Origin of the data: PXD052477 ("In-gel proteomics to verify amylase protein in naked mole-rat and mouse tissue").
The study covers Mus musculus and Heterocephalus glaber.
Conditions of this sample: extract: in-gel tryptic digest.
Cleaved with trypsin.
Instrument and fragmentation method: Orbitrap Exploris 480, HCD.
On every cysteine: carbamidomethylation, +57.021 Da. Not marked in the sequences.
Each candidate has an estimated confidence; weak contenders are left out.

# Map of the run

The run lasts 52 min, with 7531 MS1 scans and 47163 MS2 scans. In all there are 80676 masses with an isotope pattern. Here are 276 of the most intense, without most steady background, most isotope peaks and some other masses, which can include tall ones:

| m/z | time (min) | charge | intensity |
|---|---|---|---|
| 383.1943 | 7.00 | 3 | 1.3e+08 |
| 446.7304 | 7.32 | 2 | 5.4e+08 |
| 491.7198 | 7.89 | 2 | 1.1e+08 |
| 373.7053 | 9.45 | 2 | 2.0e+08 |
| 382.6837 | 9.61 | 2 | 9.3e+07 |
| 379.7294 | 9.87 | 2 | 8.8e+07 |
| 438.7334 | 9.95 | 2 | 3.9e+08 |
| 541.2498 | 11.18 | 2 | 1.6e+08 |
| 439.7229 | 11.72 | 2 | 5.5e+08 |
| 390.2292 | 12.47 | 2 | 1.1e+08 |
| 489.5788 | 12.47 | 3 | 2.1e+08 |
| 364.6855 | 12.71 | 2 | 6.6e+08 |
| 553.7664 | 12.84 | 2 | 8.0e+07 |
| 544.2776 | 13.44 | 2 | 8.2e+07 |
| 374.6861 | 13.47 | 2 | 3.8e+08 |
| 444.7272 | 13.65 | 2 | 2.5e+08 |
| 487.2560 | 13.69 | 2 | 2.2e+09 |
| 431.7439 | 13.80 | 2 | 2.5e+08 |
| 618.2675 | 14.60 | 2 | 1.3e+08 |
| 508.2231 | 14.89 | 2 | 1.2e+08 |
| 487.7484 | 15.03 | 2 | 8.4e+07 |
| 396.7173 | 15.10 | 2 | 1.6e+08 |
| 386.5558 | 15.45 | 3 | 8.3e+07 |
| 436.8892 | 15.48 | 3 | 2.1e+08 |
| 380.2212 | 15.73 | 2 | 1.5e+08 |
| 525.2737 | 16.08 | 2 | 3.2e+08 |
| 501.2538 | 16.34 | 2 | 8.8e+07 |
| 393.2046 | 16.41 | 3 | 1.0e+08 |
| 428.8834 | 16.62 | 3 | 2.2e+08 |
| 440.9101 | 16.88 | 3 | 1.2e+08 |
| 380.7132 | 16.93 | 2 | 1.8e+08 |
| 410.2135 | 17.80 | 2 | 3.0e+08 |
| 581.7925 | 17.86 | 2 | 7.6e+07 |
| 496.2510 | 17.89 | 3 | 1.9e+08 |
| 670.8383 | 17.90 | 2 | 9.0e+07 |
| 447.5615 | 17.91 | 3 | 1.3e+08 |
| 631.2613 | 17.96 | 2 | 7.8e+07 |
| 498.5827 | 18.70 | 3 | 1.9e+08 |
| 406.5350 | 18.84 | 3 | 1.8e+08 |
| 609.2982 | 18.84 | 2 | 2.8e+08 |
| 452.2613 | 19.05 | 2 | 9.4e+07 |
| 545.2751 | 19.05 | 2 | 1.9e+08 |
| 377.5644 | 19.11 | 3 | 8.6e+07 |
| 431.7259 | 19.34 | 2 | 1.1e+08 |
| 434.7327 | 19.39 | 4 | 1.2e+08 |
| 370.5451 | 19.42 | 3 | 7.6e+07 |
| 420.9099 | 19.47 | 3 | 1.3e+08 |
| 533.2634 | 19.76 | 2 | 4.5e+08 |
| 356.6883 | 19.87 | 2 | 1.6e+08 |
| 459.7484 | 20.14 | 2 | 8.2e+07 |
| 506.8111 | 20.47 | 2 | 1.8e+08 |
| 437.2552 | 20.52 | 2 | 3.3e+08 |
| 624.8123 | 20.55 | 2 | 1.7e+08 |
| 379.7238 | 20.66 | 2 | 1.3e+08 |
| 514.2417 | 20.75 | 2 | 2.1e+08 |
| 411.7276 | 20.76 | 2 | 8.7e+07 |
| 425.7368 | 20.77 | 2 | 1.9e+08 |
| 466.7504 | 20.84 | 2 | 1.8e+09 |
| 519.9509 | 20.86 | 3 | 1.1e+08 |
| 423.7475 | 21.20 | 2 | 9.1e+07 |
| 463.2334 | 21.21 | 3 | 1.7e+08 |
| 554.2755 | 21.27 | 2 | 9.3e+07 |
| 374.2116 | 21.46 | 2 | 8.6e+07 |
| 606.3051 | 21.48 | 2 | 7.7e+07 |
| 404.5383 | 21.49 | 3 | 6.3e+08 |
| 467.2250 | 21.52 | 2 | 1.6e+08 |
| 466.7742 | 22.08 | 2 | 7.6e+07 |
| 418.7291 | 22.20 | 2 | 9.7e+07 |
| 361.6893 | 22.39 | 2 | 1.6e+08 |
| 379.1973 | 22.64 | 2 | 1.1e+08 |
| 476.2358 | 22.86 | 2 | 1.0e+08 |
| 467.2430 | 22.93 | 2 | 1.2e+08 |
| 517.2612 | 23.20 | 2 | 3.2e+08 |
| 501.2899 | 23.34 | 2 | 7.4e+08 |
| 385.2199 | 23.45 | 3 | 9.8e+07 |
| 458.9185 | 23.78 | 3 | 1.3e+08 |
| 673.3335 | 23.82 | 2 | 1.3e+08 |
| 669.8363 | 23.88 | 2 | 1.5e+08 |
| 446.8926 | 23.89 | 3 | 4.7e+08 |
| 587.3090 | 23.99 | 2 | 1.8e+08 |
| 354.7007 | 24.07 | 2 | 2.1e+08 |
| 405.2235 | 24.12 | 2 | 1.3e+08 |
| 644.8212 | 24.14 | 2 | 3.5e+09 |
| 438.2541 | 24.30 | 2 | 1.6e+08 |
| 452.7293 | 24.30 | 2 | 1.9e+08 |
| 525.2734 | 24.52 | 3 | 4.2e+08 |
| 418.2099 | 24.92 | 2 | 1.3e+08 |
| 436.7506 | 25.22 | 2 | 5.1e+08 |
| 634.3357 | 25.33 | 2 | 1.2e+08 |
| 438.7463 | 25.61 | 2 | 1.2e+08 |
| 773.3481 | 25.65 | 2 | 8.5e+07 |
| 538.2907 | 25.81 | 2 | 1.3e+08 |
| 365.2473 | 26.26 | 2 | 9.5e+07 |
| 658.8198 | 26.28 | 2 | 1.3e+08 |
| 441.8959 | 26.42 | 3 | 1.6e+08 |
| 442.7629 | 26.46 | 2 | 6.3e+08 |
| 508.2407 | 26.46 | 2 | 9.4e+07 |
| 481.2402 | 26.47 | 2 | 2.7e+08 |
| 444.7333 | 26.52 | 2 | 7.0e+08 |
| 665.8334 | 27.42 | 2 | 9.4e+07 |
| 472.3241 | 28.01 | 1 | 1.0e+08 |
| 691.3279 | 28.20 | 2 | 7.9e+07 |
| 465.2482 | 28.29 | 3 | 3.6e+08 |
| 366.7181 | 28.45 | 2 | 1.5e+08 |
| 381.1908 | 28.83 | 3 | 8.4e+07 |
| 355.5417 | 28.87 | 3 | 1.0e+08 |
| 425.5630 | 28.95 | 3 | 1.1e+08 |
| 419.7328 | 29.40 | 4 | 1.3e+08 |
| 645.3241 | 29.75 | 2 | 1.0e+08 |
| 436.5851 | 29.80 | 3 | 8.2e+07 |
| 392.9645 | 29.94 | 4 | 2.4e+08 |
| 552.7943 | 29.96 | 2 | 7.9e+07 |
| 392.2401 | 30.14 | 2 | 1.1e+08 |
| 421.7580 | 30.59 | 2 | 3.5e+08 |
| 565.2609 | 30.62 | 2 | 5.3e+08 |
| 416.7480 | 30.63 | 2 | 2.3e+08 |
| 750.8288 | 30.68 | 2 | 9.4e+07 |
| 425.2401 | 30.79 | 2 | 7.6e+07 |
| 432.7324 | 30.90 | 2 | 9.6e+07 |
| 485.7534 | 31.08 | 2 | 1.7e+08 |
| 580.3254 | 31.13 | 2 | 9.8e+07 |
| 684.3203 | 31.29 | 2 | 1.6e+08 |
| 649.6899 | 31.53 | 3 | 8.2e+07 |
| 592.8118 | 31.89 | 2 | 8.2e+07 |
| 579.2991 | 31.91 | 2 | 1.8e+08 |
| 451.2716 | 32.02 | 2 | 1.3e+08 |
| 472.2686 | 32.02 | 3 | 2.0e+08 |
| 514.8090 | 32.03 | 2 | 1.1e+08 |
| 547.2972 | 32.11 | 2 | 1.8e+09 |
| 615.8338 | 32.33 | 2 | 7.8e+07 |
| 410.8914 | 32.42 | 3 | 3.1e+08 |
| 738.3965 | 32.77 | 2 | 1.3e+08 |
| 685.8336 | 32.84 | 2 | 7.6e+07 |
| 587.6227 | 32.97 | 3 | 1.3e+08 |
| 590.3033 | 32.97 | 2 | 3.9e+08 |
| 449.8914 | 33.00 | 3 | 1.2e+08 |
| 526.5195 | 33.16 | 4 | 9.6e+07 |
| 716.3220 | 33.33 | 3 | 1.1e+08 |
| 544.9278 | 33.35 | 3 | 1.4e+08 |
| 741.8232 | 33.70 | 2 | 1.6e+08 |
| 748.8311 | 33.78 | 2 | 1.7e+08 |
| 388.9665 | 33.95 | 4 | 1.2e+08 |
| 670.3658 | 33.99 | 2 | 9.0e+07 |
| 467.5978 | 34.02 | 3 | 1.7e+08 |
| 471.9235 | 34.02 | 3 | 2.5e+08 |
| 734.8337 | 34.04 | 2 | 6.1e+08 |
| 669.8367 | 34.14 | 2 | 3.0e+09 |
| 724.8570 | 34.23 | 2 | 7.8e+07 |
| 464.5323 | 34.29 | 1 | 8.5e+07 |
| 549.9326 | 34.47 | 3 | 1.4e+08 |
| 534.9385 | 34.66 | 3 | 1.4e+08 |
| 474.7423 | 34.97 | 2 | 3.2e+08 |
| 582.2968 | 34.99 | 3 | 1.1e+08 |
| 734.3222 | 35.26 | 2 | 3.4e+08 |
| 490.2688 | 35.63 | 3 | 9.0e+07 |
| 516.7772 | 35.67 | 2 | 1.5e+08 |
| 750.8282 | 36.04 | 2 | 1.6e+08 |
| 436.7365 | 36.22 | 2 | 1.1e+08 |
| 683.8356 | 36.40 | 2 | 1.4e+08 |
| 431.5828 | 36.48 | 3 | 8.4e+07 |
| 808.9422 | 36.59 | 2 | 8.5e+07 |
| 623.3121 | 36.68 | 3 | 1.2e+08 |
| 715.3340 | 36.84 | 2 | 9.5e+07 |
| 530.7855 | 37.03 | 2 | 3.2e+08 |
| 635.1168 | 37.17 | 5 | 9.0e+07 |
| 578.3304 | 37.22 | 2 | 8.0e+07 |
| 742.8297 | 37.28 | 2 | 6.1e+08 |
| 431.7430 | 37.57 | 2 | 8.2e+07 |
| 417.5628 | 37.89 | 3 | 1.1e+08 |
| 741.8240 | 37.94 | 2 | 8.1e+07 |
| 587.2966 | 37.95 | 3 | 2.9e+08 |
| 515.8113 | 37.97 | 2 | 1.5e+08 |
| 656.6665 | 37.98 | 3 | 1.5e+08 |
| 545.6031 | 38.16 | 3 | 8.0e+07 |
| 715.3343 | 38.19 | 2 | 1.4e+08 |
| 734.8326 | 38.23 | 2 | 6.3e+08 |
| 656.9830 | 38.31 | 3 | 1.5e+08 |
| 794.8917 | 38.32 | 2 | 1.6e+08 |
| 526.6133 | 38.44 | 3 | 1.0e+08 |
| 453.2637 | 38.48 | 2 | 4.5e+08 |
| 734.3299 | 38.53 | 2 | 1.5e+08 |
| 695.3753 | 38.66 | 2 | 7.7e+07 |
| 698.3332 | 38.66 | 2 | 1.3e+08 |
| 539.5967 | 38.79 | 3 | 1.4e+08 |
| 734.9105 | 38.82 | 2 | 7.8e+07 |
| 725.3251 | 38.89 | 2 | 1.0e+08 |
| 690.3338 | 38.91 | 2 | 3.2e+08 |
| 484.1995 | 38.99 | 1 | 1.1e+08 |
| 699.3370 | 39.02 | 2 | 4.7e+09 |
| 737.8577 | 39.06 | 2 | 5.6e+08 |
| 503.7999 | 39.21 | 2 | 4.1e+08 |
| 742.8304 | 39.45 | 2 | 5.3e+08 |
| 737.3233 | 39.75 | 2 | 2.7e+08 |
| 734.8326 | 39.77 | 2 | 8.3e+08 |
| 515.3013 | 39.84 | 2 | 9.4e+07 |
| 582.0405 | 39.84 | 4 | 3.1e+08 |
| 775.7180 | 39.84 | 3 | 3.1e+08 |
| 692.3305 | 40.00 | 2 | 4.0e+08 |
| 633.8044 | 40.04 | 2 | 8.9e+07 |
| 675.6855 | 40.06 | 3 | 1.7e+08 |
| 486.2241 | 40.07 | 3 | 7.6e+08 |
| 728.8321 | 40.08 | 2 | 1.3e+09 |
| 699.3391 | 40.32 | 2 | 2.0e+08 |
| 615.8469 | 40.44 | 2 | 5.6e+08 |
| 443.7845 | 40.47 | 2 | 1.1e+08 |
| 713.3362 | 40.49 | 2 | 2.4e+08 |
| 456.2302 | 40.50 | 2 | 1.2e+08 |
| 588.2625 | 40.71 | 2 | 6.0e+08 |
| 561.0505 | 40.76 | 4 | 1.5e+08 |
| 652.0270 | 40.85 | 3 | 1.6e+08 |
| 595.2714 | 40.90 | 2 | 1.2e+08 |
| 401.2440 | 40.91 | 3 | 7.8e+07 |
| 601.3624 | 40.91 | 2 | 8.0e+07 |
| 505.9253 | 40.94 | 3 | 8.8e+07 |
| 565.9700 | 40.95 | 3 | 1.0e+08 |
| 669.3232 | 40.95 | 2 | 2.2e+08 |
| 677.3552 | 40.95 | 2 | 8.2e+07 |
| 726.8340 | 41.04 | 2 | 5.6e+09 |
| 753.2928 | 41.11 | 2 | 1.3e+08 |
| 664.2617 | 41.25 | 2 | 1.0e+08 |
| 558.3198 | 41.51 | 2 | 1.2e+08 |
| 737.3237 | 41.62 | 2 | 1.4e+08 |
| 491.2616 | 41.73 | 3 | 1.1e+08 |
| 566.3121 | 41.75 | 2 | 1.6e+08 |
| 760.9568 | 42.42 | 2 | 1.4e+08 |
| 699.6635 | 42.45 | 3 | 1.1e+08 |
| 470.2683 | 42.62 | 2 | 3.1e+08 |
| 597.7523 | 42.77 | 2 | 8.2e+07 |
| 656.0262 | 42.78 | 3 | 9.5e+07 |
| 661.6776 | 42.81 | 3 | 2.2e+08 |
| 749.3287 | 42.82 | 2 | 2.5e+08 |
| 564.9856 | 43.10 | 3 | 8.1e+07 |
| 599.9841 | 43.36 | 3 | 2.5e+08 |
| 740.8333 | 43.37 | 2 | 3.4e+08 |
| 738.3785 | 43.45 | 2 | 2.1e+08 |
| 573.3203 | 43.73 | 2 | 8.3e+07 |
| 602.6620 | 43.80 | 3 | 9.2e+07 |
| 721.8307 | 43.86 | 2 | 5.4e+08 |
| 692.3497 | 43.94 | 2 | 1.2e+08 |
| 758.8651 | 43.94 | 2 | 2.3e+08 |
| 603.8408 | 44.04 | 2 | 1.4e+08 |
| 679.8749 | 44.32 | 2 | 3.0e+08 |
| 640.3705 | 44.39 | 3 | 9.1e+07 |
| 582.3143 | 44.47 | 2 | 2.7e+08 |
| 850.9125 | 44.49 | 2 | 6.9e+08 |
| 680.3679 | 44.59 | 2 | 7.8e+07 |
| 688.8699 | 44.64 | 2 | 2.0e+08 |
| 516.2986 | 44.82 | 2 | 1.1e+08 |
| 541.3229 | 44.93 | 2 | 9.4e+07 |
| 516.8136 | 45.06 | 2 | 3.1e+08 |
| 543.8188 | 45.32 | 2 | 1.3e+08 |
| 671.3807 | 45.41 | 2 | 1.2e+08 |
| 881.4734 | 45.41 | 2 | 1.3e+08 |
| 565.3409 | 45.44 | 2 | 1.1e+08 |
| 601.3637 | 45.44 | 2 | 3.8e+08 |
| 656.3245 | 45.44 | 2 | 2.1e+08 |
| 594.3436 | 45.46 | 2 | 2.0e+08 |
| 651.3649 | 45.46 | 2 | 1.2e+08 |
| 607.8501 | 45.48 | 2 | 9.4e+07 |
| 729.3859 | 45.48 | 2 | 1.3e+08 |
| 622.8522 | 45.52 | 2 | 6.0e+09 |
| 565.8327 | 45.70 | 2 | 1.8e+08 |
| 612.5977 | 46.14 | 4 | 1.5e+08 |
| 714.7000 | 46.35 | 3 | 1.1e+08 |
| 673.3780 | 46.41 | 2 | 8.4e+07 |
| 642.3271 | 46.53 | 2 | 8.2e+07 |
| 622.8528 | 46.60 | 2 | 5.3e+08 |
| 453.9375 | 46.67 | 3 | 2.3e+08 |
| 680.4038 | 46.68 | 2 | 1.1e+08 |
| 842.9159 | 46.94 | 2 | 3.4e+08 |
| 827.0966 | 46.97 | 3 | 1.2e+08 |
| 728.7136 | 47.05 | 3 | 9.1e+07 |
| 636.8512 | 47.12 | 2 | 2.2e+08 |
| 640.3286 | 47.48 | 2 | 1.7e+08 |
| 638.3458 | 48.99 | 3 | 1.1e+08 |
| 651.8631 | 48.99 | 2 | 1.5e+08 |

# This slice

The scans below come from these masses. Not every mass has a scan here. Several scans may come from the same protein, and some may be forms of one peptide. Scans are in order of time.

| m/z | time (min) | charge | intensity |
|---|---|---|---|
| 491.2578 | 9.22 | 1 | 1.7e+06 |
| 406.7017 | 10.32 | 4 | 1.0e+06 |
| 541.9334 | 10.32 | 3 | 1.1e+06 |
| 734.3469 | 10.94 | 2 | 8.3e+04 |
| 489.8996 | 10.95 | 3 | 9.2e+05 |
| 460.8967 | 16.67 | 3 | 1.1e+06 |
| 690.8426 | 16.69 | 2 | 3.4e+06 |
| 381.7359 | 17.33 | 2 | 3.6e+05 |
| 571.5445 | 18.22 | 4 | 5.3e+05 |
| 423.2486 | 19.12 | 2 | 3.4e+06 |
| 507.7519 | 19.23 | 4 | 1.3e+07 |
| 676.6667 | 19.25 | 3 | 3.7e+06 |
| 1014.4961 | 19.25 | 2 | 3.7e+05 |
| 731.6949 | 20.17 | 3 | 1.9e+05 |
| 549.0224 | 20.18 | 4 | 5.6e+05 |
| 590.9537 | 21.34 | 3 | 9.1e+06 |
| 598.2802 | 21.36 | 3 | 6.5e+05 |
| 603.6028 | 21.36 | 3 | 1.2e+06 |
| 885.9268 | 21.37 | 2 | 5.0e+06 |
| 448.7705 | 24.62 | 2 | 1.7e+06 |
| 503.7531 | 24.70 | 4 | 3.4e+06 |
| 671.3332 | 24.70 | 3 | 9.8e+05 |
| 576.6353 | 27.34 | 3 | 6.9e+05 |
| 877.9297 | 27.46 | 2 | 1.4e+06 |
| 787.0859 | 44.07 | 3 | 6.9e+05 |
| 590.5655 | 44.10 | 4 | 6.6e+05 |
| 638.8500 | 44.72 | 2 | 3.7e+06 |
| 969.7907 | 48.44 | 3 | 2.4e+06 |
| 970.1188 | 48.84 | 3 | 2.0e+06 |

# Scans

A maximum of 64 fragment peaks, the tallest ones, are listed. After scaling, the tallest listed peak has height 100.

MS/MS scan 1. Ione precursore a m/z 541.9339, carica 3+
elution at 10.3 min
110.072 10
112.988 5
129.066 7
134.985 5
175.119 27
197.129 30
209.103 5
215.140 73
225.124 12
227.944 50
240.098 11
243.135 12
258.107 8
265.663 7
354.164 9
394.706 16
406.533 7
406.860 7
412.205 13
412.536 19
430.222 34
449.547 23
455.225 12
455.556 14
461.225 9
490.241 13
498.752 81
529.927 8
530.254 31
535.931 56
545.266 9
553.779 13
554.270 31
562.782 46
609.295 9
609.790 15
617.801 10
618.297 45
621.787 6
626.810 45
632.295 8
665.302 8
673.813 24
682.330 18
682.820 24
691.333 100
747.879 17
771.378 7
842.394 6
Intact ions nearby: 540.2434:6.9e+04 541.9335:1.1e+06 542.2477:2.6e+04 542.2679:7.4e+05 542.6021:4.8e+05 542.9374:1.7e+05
Interpretation: ELEQQHAEEQARR
Assignment confidence: 99%
Assignments: y11^2+ = 691.333; y8^2+ = 498.752; a2 = 215.140; precursor-18^3+ = 535.931; y9^2+ = 562.782; y10^2+ = 626.810; y10-17^2+ = 618.297; y7^2+ = 430.222; y9-17^2+ = 554.270; y1 = 175.119; y11-17^2+ = 682.820; y11-18^2+ = 682.330; y12^2+ = 747.879; y6^2+ = 394.706; y8-17^2+ = 490.241; y9-18^2+ = 553.779; b2-18 = 225.124; b2 = 243.135; internal-EQ-18 = 240.098; H immonium = 110.072; y10-18^2+ = 617.801; b3-18 = 354.164; y11^3+ = 461.225; internal-EQ = 258.107; y6-17 = 771.378; y4^2+ = 265.663; internal-HA = 209.103

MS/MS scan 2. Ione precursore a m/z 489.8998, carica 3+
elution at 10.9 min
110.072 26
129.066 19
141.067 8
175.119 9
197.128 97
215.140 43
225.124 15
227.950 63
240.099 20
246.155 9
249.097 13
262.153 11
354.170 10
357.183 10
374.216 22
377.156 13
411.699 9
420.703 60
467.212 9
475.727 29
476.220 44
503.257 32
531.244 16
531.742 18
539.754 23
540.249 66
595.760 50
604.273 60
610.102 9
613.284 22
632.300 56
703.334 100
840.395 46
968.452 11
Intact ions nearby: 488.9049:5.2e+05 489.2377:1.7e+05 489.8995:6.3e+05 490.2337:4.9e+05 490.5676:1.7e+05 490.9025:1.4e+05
Compared with scan 1, the neutral mass is about 156.10 Da lighter. Shared peaks include that scan's y1. Shifted by that mass, divided by the ion's charge: scan 1's y8^2+ to 420.703 (y7^2+ here), y11^2+ to 613.284 (y10^2+ here).
Interpretation: ELEQQHAEEQAR
Assignment confidence: 99%
Assignments: y6 = 703.334; y9-17^2+ = 540.249; y7^2+ = 420.703; y10-18^2+ = 604.273; y5 = 632.300; y7 = 840.395; y8-17^2+ = 476.220; a2 = 215.140; y4 = 503.257; y8-18^2+ = 475.727; H immonium = 110.072; y9-18^2+ = 539.754; y3 = 374.216; y10^2+ = 613.284; b2-18 = 225.124; y8 = 968.452; b3-18 = 354.170; y3-17 = 357.183; y2 = 246.155; y7-18^2+ = 411.699; y1 = 175.119

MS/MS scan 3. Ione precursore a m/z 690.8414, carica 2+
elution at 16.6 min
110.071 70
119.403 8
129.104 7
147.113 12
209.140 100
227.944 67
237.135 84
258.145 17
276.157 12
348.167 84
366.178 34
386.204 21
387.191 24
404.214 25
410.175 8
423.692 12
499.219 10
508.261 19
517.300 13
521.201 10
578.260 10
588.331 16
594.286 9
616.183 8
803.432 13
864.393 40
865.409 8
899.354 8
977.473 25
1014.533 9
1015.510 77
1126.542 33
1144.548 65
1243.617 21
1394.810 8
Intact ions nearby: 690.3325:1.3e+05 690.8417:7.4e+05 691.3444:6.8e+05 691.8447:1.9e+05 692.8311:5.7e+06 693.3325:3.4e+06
Interpretation: HVEPN(deam)NTAIQEK
Assignment confidence: 98%
Assignments: a2 = 209.140; b2 = 237.135; b3-18 = 348.167; y9 = 1015.510; H immonium = 110.071; y10 = 1144.548; b8 = 864.393; b3 = 366.178; y10-18 = 1126.542; y3 = 404.214; b9 = 977.473; y3-17 = 387.191; y3-18 = 386.204; y11 = 1243.617; y9^2+ = 508.261; y2-18 = 258.145; y5 = 588.331; y7 = 803.432; y4 = 517.300; y1 = 147.113; b8-18^2+ = 423.692; y2 = 276.157; internal-PN(deam)NTA = 499.219; b5 = 578.260; y1-18 = 129.104

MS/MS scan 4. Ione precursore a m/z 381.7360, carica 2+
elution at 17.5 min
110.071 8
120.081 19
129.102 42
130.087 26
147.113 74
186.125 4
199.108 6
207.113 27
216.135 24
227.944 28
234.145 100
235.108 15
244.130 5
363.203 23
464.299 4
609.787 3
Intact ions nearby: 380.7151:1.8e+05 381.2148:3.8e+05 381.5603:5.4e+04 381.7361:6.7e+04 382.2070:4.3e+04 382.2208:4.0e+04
Interpretation: unidentified

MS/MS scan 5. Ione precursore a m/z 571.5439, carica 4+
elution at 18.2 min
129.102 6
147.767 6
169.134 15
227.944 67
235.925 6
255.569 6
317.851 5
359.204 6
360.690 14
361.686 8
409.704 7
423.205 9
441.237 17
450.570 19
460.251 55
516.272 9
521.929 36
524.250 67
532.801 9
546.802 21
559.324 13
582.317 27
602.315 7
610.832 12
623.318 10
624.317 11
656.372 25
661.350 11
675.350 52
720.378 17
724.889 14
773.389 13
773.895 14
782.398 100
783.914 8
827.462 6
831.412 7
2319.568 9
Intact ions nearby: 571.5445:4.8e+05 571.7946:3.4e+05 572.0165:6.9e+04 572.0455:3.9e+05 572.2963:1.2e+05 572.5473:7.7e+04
Interpretation: VREKSVQQHAGEVDPVTTM(ox)R
Assignment confidence: 99%
Assignments: b14^2+ = 782.398; y4 = 524.250; y4-64 = 460.251; b12^2+ = 675.350; b14^3+ = 521.929; b10^2+ = 582.317; y6-64 = 656.372; b9^2+ = 546.802; b12^3+ = 450.570; y6 = 720.378; b13^2+ = 724.889; b14-17^2+ = 773.895; y6^2+ = 360.690; b14-18^2+ = 773.389; y5-64 = 559.324; b11^2+ = 610.832; y5 = 623.318; y3 = 423.205; b11-17^2+ = 602.315; b7 = 827.462; y3-64 = 359.204

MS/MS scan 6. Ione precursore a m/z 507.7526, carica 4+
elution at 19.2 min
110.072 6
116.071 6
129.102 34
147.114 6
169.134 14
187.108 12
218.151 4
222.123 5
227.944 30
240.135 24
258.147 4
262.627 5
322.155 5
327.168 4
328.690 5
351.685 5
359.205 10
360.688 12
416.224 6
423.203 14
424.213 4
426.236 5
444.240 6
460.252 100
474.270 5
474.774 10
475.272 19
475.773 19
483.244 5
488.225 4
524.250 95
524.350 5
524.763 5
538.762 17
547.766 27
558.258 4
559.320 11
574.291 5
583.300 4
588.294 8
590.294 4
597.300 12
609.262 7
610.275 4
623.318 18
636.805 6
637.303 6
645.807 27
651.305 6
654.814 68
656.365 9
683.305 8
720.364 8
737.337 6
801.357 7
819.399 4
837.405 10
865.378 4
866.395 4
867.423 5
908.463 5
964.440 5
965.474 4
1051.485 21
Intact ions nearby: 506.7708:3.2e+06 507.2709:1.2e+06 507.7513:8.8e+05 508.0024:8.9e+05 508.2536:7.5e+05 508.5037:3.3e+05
Compared with scan 5, the neutral mass is about 255.17 Da lighter. Shared peaks include that scan's y3, y4, y5, y6 and y6^2+. Shifted by that mass, divided by the ion's charge: that scan's b11^2+ to 483.244 (b9^2+ here), b12^2+ to 547.766 (b10^2+ here), b13^2+ to 597.300 (b11^2+ here), b14^2+ to 654.814 (b12^2+ here).
Interpretation: EKSVQQHAGEVDPVTTM(ox)R
Assignment confidence: 99%
Assignments: y4-64 = 460.252; y4 = 524.250; b12^2+ = 654.814; b12-18^2+ = 645.807; b10^2+ = 547.766; b2-18 = 240.135; y5 = 623.318; b10-18^2+ = 538.762; y3 = 423.203; y6^2+ = 360.688; b11^2+ = 597.300; internal-SV = 187.108; y5-64 = 559.320; b7 = 837.405; y3-64 = 359.205; b11-18^2+ = 588.294; y6 = 720.364; b4 = 444.240; H immonium = 110.072; b9^2+ = 483.244; y6-18^2+ = 351.685; b8 = 908.463; y4^2+ = 262.627; b4-18 = 426.236; y6-64^2+ = 328.690; y2 = 322.155; b9 = 965.474; b3-18 = 327.168; b2 = 258.147; b7-18 = 819.399

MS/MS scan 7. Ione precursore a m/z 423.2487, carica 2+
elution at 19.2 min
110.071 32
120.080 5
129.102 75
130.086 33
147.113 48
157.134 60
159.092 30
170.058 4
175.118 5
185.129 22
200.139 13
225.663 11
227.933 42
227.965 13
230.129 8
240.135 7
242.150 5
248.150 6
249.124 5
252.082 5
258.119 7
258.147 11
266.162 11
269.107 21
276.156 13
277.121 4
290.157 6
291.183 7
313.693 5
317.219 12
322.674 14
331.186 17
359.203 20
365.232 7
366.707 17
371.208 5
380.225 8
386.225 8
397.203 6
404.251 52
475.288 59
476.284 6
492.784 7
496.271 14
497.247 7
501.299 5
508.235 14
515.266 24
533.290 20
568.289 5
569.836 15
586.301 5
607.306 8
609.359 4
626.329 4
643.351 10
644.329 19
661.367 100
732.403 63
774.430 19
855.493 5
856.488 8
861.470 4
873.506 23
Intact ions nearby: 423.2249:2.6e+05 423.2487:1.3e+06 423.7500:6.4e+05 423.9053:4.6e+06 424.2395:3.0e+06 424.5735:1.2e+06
Interpretation: LAWAKEK
Assignment confidence: 99%
Assignments: y5 = 661.367; y1-18 = 129.102; y6 = 732.403; a2 = 157.134; y4 = 475.288; y3 = 404.251; y1 = 147.113; y1-17 = 130.086; W immonium = 159.092; internal-WAKE = 515.266; b2 = 185.129; y5^2+ = 331.186; y6^2+ = 366.707; y5-17^2+ = 322.674; internal-AK = 200.139; y2 = 276.156; y2-18 = 258.147; y5-18 = 643.351; b3 = 371.208
Further peaks fit a co-eluting peptide: MHKVLQESGLK, charge 3, m/z 423.91; its peaks: b2 = 269.107; y3 = 317.219; b3 = 397.203; b4 = 496.271; y5 = 533.290; b5 = 609.359; y8 = 873.506

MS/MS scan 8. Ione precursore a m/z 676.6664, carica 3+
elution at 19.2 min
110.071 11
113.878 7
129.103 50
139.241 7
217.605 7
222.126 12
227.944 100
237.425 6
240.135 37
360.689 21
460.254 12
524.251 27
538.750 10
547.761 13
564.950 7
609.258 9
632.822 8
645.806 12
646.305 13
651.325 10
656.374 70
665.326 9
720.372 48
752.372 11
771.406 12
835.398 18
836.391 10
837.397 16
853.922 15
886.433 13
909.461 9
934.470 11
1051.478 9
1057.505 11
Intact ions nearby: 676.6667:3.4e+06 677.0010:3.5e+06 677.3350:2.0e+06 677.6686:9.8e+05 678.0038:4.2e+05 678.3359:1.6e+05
The same neutral mass as scan 6, at another charge and at about the same time. The peaks in common include that scan's b10^2+, y4, y6 and y6^2+.
Interpretation: EKSVQQHAGEVDPVTTM(ox)R
Assignment confidence: 90%
Assignments: y6-64 = 656.374; y6 = 720.372; b2-18 = 240.135; y4 = 524.251; y6^2+ = 360.689; y7 = 835.398; b16^2+ = 853.922; b10^2+ = 547.761; b12-17^2+ = 646.305; y4-64 = 460.254; b12-18^2+ = 645.806; y8 = 934.470; H immonium = 110.071

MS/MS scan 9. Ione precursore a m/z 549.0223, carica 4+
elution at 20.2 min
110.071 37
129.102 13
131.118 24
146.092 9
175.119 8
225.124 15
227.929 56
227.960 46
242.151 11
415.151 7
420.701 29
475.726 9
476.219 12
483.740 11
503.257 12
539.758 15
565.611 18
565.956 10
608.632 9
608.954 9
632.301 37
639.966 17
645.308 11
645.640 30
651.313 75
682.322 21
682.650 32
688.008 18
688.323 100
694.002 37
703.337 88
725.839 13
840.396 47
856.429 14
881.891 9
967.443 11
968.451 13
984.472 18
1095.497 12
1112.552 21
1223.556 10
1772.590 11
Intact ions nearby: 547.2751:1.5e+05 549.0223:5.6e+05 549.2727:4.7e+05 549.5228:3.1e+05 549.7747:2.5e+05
Against scan 2, the neutral mass is about 725.38 Da heavier. The peaks in common include scan 2's y1, y4, y5, y6, y7, y7^2+ and y8.
Interpretation: LQQEARELEQQHAEEQAR
Assignment confidence: 98%
Assignments: y6 = 703.337; y16^3+ = 651.313; y7 = 840.396; H immonium = 110.071; y17^3+ = 694.002; y5 = 632.301; y7^2+ = 420.701; y14^3+ = 565.611; y9-18^2+ = 539.758; b2-17 = 225.124; y8 = 968.451; y12-17^2+ = 725.839; y8-17^2+ = 476.219; y4 = 503.257; b2 = 242.151; y15^3+ = 608.632; y8-18^2+ = 475.726; y1 = 175.119

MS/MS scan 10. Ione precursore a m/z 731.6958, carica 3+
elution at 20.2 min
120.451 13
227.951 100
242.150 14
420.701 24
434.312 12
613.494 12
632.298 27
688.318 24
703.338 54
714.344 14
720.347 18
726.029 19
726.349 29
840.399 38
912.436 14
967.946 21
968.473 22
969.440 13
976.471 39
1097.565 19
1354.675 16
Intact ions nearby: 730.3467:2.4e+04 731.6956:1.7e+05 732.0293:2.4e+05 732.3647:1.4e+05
The same neutral mass as scan 9, in a different charge state and at about the same time. Shared peaks include scan 9's b2, y5, y6, y7, y7^2+ and y8.
Interpretation: LQQEARELEQQHAEEQAR
Assignment confidence: 90%
Assignments: y6 = 703.338; y16^2+ = 976.471; y7 = 840.399; y5 = 632.298; y7^2+ = 420.701; y8 = 968.473; y16-17^2+ = 967.946; b9 = 1097.565; precursor-17^3+ = 726.029; b2 = 242.150; y15^2+ = 912.436

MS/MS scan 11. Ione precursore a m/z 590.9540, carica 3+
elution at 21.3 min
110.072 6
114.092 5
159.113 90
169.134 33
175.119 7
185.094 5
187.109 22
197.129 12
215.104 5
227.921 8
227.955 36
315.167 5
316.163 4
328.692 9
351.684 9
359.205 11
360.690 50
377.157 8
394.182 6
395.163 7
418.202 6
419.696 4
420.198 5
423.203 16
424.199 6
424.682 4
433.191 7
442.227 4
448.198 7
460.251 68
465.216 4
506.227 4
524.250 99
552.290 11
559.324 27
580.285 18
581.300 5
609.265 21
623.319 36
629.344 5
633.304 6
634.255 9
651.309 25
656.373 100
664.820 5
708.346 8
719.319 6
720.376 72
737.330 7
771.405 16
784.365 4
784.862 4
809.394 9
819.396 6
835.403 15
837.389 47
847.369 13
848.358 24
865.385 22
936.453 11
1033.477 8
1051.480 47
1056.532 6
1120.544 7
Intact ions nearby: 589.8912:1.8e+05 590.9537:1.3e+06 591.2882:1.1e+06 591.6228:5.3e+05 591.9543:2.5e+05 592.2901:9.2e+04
Relative to scan 8, this peptide measures about 257.14 Da lighter. Shared peaks include scan 8's y4, y6, y6^2+ and y7.
Interpretation: SVQQHAGEVDPVTTM(ox)R
Assignment confidence: 99%
Assignments: y6-64 = 656.373; y4 = 524.250; a2 = 159.113; y6 = 720.376; y4-64 = 460.251; y6^2+ = 360.690; b8 = 837.389; b10 = 1051.480; y5 = 623.319; internal-PV-28 = 169.134; y5-64 = 559.324; b2 = 187.109; b5 = 580.285; y7-64 = 771.405; y3 = 423.203; y7 = 835.403; internal-PV = 197.129; b9 = 936.453; y3-64 = 359.205; a5 = 552.290; y6-64^2+ = 328.692; a8 = 809.394; y6-18^2+ = 351.684; b7 = 708.346; b10-18 = 1033.477; y1 = 175.119; y10 = 1120.544; y10-64 = 1056.532; b6-18 = 633.304; y7^2+ = 418.202; internal-QQH = 394.182; H immonium = 110.072; y12^2+ = 664.820; b3 = 315.167; internal-VD = 215.104; y14-17^2+ isotope = 784.862; y14-17^2+ = 784.365

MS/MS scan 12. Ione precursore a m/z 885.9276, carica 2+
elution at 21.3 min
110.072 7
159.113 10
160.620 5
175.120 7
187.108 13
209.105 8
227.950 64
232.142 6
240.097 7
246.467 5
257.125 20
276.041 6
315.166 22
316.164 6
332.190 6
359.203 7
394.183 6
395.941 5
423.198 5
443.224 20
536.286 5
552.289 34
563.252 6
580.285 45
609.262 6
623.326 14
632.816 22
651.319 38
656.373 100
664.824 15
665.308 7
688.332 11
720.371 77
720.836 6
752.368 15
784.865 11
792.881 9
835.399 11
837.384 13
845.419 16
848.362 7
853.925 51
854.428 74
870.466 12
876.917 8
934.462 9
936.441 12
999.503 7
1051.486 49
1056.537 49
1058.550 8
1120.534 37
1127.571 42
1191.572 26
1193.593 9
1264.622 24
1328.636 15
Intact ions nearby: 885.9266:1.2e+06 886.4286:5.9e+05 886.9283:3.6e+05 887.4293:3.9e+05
The same neutral mass as scan 11, at another charge and at about the same time. Recurring here: scan 11's b10, y1, y3, y5, y6, y7, y10 and y12^2+.
Interpretation: SVQQHAGEVDPVTTM(ox)R
Assignment confidence: 99%
Assignments: y6-64 = 656.373; y6 = 720.371; precursor-64^2+ isotope = 854.428; precursor-64^2+ = 853.925; y10-64 = 1056.537; b10 = 1051.486; b5 = 580.285; y11-64 = 1127.571; b6 = 651.319; y10 = 1120.534; a5 = 552.289; y11 = 1191.572; y12-64^2+ = 632.816; b3 = 315.166; internal-QQ = 257.125; b4 = 443.224; y12^2+ = 664.824; y12 = 1328.636; y5 = 623.326; b8 = 837.384; b2 = 187.108; b9 = 936.441; y8-64 = 870.466; y7 = 835.399; a2 = 159.113; y14^2+ = 792.881; y8 = 934.462; internal-HA = 209.105; precursor-18^2+ = 876.917; y3-64 = 359.203; H immonium = 110.072; y1 = 175.120; b5-17 = 563.252; internal-QQH = 394.183; y3 = 423.198

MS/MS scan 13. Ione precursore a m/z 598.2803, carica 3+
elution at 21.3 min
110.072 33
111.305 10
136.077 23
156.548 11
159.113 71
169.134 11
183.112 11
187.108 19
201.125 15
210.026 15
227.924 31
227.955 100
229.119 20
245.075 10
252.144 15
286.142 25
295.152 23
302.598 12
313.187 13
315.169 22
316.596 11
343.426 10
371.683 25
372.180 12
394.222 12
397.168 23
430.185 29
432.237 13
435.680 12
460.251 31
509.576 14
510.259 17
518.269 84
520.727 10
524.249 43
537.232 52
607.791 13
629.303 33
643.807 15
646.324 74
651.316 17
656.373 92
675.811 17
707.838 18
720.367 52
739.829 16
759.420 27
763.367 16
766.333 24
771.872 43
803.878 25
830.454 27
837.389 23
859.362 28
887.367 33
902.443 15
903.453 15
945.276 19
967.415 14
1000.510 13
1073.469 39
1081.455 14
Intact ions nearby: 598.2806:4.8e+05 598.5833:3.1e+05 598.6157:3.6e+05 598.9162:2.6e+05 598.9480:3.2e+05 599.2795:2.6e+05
Interpretation: SVQQHAGEVDPVTTM(ox)R and a sodium ion in place of a proton (+21.982 Da), position not fixed by the fragments
Assignment confidence: 40%
Assignments: y6-64 = 656.373; a2 = 159.113; b10^2+ = 537.232; y6 = 720.367; y4 = 524.249; b10 = 1073.469; H immonium = 110.072; y4-64 = 460.251; b8^2+ = 430.185; b8 = 859.362; y14^2+ = 803.878; b3 = 315.169; b2 = 187.108; y13-64^2+ = 707.838; y12^2+ = 675.811; b6 = 651.316; y13^2+ = 739.829; y12-64^2+ = 643.807

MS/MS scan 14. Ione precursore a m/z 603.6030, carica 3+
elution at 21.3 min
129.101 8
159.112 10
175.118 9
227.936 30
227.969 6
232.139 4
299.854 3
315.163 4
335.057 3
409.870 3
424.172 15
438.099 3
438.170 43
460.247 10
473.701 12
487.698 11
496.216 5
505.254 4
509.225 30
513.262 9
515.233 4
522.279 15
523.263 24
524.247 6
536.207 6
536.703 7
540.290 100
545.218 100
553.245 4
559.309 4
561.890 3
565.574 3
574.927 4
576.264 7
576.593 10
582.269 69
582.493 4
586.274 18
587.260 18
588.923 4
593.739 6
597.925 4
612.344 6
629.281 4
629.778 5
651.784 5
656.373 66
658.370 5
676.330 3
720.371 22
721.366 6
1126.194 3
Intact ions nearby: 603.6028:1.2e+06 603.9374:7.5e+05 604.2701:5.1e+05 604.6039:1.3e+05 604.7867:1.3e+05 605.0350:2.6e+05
Interpretation: SVQQHAGEVDPVTTM(ox)R with a calcium ion in place of two protons (+37.947 Da); the site is not settled
Assignment confidence: 30%
Assignments: b10^2+ = 545.218; precursor-64^3+ = 582.269; y6-64 = 656.373; b8^2+ = 438.170; y6 = 720.371; b9^2+ = 487.698; y4-64 = 460.247; a2 = 159.112; y1 = 175.118; b10-17^2+ = 536.703; y4 = 524.247; b11^2+ = 593.739; b10-18^2+ = 536.207; precursor-17^3+ = 597.925; b3 = 315.163

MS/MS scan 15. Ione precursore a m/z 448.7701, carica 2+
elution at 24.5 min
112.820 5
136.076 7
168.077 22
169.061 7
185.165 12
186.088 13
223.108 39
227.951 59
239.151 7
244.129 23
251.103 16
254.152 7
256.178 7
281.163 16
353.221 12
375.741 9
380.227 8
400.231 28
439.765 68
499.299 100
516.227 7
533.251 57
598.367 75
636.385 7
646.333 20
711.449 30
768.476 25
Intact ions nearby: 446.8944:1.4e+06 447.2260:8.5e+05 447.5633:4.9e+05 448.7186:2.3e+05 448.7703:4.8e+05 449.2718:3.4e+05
Interpretation: QGLVVRPQ
Assignment confidence: 99%
Assignments: y4 = 499.299; y5 = 598.367; precursor-18^2+ = 439.765; y6 = 711.449; y3 = 400.231; y7 = 768.476; y2 = 244.129; b2-18 = 168.077; b3-18 = 281.163; b2 = 186.088; b7^2+ = 375.741; b4-18 = 380.227; b2-17 = 169.061; b6-17 = 636.385; internal-VR = 256.178

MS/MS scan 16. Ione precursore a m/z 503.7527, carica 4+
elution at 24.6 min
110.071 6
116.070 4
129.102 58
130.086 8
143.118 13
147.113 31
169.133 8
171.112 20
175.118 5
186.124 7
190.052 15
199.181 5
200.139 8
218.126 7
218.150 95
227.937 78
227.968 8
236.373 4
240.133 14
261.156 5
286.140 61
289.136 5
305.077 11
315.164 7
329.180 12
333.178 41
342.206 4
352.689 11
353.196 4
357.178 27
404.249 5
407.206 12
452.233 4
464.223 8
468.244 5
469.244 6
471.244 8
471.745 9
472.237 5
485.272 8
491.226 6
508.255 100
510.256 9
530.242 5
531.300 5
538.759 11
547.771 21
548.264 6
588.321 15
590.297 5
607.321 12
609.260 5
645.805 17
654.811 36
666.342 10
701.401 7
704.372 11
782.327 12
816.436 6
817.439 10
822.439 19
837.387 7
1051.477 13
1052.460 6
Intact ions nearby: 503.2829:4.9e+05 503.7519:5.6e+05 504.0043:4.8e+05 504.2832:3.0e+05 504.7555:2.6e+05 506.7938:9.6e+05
Relative to scan 8, this peptide measures about 16.00 Da lighter. Moved by the same mass, divided by the ion's charge: scan 8's y4 to 508.255, y6 to 704.372, y6^2+ to 352.689.
Interpretation: EKSVQQHAGEVDPVTTMR
Assignment confidence: 90%
Assignments: y4 = 508.255; internal-GEV = 286.140; b12^2+ = 654.811; internal-AGEV = 357.178; b12-18^2+ = 645.805; b2-18 = 240.133; y5 = 607.321; y3 = 407.206; b10-18^2+ = 538.759; y6 = 704.372; y6^2+ = 352.689; internal-SVQ = 315.164; H immonium = 110.071; y4-17 = 491.226; y5-17 = 590.297; y1 = 175.118; y2-17 = 289.136

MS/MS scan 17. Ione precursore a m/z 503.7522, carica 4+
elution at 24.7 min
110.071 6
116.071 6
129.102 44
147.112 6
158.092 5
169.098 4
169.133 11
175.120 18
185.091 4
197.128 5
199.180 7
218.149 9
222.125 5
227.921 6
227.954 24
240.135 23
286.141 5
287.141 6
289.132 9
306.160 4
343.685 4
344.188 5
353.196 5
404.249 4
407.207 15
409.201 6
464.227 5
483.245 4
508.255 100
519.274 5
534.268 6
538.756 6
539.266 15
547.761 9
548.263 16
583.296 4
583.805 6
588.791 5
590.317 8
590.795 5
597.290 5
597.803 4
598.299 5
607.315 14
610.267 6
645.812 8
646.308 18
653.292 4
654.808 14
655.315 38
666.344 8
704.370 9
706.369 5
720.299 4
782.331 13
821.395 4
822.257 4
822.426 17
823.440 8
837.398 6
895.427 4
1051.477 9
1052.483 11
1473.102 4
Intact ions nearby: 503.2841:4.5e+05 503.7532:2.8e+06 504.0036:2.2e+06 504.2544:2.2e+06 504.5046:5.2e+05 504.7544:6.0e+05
Same precursor as scan 16 and at about the same time. Recurring here: scan 16's b12^2+, y1, y3, y4, y5 and y6.
Interpretation: EKSVQQHAGEVDPVTTMR
Assignment confidence: 99%
Assignments: y4 = 508.255; b2-18 = 240.135; y1 = 175.120; b12-17^2+ = 646.308; y3 = 407.207; b12^2+ = 654.808; y5 = 607.315; internal-PV-28 = 169.133; y2-17 = 289.132; y6 = 704.370; b10^2+ = 547.761; b12-18^2+ = 645.812; H immonium = 110.071; b10-18^2+ = 538.756; internal-PV = 197.128; y1-17 = 158.092; internal-GEV = 286.141; b11-17^2+ = 588.791; b11^2+ = 597.290; b9^2+ = 483.245; y2 = 306.160; y6-18^2+ = 343.685

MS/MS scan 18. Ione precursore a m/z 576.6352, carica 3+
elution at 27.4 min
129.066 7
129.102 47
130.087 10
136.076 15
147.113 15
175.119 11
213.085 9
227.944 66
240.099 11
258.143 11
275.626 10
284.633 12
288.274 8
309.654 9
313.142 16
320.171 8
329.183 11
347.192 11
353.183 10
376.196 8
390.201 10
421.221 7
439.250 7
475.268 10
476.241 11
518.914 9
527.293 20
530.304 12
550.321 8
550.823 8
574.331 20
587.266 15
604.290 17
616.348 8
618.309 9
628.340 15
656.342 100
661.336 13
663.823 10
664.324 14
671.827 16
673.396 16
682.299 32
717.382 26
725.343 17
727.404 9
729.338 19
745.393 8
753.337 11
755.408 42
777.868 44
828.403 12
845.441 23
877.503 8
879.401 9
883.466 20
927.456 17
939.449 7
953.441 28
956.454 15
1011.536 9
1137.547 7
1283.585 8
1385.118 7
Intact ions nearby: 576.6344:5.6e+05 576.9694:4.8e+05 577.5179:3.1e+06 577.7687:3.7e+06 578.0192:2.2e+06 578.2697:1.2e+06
Interpretation: LREQEVQQLQEEAK
Assignment confidence: 99%
Assignments: b5 = 656.342; y1-18 = 129.102; b6 = 755.408; y6 = 717.382; y7 = 845.441; b7 = 883.466; b4 = 527.293; y5 = 604.290; y1 = 147.113; a5 = 628.340; y8-17 = 956.454; y5-17 = 587.266; y7-17 = 828.403; y4 = 476.241; y3 = 347.192; y3-18 = 329.183; y1-17 = 130.087; b8 = 1011.536

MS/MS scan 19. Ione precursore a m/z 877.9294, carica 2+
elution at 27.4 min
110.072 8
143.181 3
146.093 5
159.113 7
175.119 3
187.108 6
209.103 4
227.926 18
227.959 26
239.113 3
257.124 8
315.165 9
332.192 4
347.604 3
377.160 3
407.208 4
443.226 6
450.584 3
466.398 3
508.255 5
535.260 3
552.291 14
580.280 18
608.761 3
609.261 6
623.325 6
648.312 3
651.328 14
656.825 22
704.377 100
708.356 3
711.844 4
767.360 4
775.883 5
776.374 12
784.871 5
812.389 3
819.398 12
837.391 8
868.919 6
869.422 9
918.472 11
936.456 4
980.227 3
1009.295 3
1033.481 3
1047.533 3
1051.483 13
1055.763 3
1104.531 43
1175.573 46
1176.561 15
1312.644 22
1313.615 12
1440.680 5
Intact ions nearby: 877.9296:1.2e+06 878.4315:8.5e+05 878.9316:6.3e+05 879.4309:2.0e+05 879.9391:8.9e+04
Against scan 11, the neutral mass is about 16.00 Da lighter. Shared peaks include that scan's b2, b3, b5, b7, b8, b9, b10 and y1. Shifted by that mass: scan 11's y3 to 407.208, y4 to 508.255, y6 to 704.377, y7 to 819.398, y10 to 1104.531.
Interpretation: SVQQHAGEVDPVTTMR
Assignment confidence: 99%
Assignments: y6 = 704.377; y11 = 1175.573; y10 = 1104.531; y12 = 1312.644; y12^2+ = 656.825; b5 = 580.280; b6 = 651.328; a5 = 552.291; b10 = 1051.483; y7 = 819.398; y14-17^2+ = 776.374; y8 = 918.472; b3 = 315.165; precursor-17^2+ = 869.422; b8 = 837.391; internal-QQ = 257.124; H immonium = 110.072; a2 = 159.113; precursor-18^2+ = 868.919; b4 = 443.226; a6 = 623.325; b2 = 187.108; y14-18^2+ = 775.883; y4 = 508.255; y14^2+ = 784.871; y13 = 1440.680; y13-18^2+ = 711.844; internal-HA = 209.103; y3 = 407.208; b9 = 936.456; y9 = 1047.533; y1 = 175.119; b10-18 = 1033.481; y12-17^2+ = 648.312; b7 = 708.356

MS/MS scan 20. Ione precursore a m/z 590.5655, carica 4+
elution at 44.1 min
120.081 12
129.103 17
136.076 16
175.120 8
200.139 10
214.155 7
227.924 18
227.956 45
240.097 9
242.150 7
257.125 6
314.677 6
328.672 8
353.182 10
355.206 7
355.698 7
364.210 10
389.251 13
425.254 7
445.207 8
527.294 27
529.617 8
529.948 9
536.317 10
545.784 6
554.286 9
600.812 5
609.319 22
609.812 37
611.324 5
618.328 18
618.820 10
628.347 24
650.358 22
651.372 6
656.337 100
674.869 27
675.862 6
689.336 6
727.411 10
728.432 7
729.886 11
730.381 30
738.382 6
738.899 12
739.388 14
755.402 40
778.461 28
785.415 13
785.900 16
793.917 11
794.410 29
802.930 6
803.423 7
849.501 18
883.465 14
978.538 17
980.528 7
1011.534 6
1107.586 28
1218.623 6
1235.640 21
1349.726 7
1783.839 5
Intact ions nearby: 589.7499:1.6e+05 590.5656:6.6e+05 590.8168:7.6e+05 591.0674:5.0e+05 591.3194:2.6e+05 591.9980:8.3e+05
Against scan 18, the neutral mass is about 631.35 Da heavier. Shared peaks include that scan's b4, b5, b6, b7 and b8. Shifted by that mass: that scan's y1 to 778.461 (y6 here), y3 to 978.538 (y8 here), y4 to 1107.586 (y9 here), y5 to 1235.640 (y10 here).
Interpretation: LREQEVQQLQEEAKNFITR
Assignment confidence: 99%
Assignments: b5 = 656.337; b6 = 755.402; y10-17^2+ = 609.812; y12-17^2+ = 730.381; y13-17^2+ = 794.410; y9 = 1107.586; y6 = 778.461; b4 = 527.294; y11^2+ = 674.869; a5 = 628.347; y10-18^2+ = 609.319; y5 = 650.358; y10 = 1235.640; y10^2+ = 618.328; y7 = 849.501; y8 = 978.538; b7 = 883.465; y3 = 389.251; y12^2+ = 738.899; F immonium = 120.081; y13-18^2+ = 793.917; y12-18^2+ = 729.886; a6 = 727.411; internal-AK = 200.139; y4 = 536.317; y9^2+ = 554.286; b5^2+ = 328.672; y1 = 175.120; y7^2+ = 425.254; internal-QL = 242.150; internal-QL-28 = 214.155; b8 = 1011.534; y10-17 = 1218.623; y13^2+ = 802.930; b6-17 = 738.382; y9-17^2+ = 545.784; internal-QQ = 257.125

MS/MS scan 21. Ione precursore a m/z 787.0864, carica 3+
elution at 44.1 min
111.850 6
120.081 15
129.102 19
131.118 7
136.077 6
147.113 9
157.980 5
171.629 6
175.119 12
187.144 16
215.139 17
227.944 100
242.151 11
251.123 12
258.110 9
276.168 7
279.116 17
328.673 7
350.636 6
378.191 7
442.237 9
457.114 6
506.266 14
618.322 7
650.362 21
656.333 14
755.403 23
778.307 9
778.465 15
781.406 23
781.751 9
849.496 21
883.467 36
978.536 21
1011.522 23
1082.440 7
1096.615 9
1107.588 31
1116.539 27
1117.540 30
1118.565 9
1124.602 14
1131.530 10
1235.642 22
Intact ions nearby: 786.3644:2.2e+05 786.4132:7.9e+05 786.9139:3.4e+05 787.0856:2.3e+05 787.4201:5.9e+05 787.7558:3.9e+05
The same neutral mass as scan 20, in a different charge state and at about the same time. Recurring here: scan 20's y1, y5, y6, y7, y8, y9, y10 and y10^2+.
Interpretation: LREQEVQQLQEEAKNFITR
Assignment confidence: 99%
Assignments: b7 = 883.467; y9 = 1107.588; precursor-17^3+ = 781.406; b8 = 1011.522; b6 = 755.403; y10 = 1235.642; y7 = 849.496; y5 = 650.362; y8 = 978.536; internal-IT = 215.139; internal-IT-28 = 187.144; F immonium = 120.081; y6 = 778.465; b9 = 1124.602; b8^2+ = 506.266; b5 = 656.333; y1 = 175.119; internal-QL = 242.151; a9 = 1096.615; internal-EQ = 258.110; b7^2+ = 442.237; b5^2+ = 328.673; y2 = 276.168; y10^2+ = 618.322

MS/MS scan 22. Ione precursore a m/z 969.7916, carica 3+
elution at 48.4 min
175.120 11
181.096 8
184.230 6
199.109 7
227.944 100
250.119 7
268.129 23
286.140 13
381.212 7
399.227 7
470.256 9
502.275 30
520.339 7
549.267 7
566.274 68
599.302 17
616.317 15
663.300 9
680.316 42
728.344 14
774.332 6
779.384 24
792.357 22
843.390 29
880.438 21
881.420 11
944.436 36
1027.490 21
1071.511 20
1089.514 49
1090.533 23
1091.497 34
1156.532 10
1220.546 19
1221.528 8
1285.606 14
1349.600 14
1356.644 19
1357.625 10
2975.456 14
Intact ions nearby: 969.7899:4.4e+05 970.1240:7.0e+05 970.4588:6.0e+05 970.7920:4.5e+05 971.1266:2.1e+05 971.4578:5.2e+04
Interpretation: EKYANGEPTVPSTLAEEFTYNPFM(ox)R
Assignment confidence: 90%
Assignments: y4 = 566.274; b10 = 1089.514; y5 = 680.316; y7 = 944.436; y8 = 1091.497; y4-64 = 502.275; y6 = 843.390; y6-64 = 779.384; internal-PST-18 = 268.129; b7 = 792.357; y7-64 = 880.438; b10-18 = 1071.511; b13-18 = 1356.644; y9 = 1220.546; internal-PSTLAE = 599.302; y10 = 1349.600; internal-PST = 286.140; y1 = 175.120; b13-17 = 1357.625; b6 = 663.300; internal-PT-18 = 181.096; internal-PSTL = 399.227; internal-PT = 199.109; b7-18 = 774.332

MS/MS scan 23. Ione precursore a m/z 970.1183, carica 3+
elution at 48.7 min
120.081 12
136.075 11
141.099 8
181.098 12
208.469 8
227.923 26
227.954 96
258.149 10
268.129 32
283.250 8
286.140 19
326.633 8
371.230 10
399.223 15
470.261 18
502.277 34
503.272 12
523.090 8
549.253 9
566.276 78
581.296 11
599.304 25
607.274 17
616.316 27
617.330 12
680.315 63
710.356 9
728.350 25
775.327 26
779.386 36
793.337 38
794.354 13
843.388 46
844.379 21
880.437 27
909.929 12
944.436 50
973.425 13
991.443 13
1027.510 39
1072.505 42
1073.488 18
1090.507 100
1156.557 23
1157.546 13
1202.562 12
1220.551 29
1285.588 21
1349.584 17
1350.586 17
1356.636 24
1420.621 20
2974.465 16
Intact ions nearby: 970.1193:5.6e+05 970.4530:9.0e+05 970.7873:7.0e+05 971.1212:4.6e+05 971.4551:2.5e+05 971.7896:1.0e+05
Against scan 22, this peptide measures about 0.98 Da heavier. Shared peaks include scan 22's y4, y5, y6, y7, y9 and y10. Moved by the same mass: that scan's b7 to 793.337, b10 to 1090.507.
Interpretation: EKYAN(deam)GEPTVPSTLAEEFTYNPFM(ox)R
Assignment confidence: 95%
Assignments: b10 = 1090.507; y4 = 566.276; y5 = 680.315; y7 = 944.436; y6 = 843.388; b10-18 = 1072.505; y8-64 = 1027.510; b7 = 793.337; y6-64 = 779.386; y4-64 = 502.277; internal-PST-18 = 268.129; y9 = 1220.551; y7-64 = 880.437; b7-18 = 775.327; internal-PSTLAE = 599.304; y11-64 = 1356.636; b23-17^2+ = 1285.588; y11 = 1420.621; internal-PST = 286.140; internal-PSTLA = 470.261; b10-17 = 1073.488; y10 isotope = 1350.586; b5 = 607.274; y10 = 1349.584; internal-PSTL = 399.223; b9-18 = 973.425; b9 = 991.443; y15^2+ = 909.929; F immonium = 120.081; Y immonium = 136.075; b2 = 258.149; y4-17 = 549.253

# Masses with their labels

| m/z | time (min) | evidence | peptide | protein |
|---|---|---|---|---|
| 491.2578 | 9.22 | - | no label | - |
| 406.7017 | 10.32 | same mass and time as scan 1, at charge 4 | ELEQQHAEEQARR | Mrps26 |
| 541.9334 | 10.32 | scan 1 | ELEQQHAEEQARR | Mrps26 |
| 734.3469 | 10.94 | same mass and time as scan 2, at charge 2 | ELEQQHAEEQAR | Mrps26 |
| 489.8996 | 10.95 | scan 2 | ELEQQHAEEQAR | Mrps26 |
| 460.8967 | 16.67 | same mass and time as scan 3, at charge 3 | HVEPN(deam)NTAIQEK | Hagh |
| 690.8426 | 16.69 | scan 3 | HVEPN(deam)NTAIQEK | Hagh |
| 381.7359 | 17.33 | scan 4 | no label | - |
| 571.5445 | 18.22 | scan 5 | VREKSVQQHAGEVDPVTTM(ox)R | Hagh |
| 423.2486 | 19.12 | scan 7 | LAWAKEK | Hagh |
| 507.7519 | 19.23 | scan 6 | EKSVQQHAGEVDPVTTM(ox)R | Hagh |
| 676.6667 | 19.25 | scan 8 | EKSVQQHAGEVDPVTTM(ox)R | Hagh |
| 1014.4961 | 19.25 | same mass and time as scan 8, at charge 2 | EKSVQQHAGEVDPVTTM(ox)R | Hagh |
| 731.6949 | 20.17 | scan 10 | LQQEARELEQQHAEEQAR | Mrps26 |
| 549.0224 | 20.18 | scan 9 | LQQEARELEQQHAEEQAR | Mrps26 |
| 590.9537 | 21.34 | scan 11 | SVQQHAGEVDPVTTM(ox)R | Hagh |
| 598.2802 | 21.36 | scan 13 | SVQQHAGEVDPVTTM(ox)R + a sodium ion in place of a proton (+21.982 Da) (site open) (only a guess) | Hagh, if the peptide is right |
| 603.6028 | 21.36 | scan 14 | SVQQHAGEVDPVTTM(ox)R, carrying a calcium ion in place of two protons (+37.947 Da) at an undetermined site (only a guess) | Hagh, if the peptide is right |
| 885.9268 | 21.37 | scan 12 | SVQQHAGEVDPVTTM(ox)R | Hagh |
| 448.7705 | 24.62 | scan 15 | QGLVVRPQ | Mrps26 |
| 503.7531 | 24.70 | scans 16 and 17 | EKSVQQHAGEVDPVTTMR | Hagh |
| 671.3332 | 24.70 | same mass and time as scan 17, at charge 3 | EKSVQQHAGEVDPVTTMR | Hagh |
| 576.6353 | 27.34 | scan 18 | LREQEVQQLQEEAK | Mrps26 |
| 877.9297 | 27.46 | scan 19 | SVQQHAGEVDPVTTMR | Hagh |
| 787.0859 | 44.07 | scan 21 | LREQEVQQLQEEAKNFITR | Mrps26 |
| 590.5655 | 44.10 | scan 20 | LREQEVQQLQEEAKNFITR | Mrps26 |
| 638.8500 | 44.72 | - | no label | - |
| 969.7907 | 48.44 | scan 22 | EKYANGEPTVPSTLAEEFTYNPFM(ox)R | Hagh |
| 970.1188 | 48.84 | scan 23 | EKYAN(deam)GEPTVPSTLAEEFTYNPFM(ox)R | Hagh |

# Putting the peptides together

- Scans 1, 2, 9, 10, 15, 18, 20 and 21: 6 peptides of Small ribosomal subunit protein mS26 (Mrps26, G5B4S7, Heterocephalus glaber). These scans cover residues 124-142, 152-170 and 194-201 of its 201 residues.
- Scans 3, 5, 6, 7, 8, 11, 12, 16, 17, 19, 22 and 23: 6 peptides of Hydroxyacylglutathione hydrolase, mitochondrial (Hagh, A0A0A7HSI1, Heterocephalus glaber). These scans cover residues 234-295 of its 309 residues. Scans 13 and 14 may belong here too.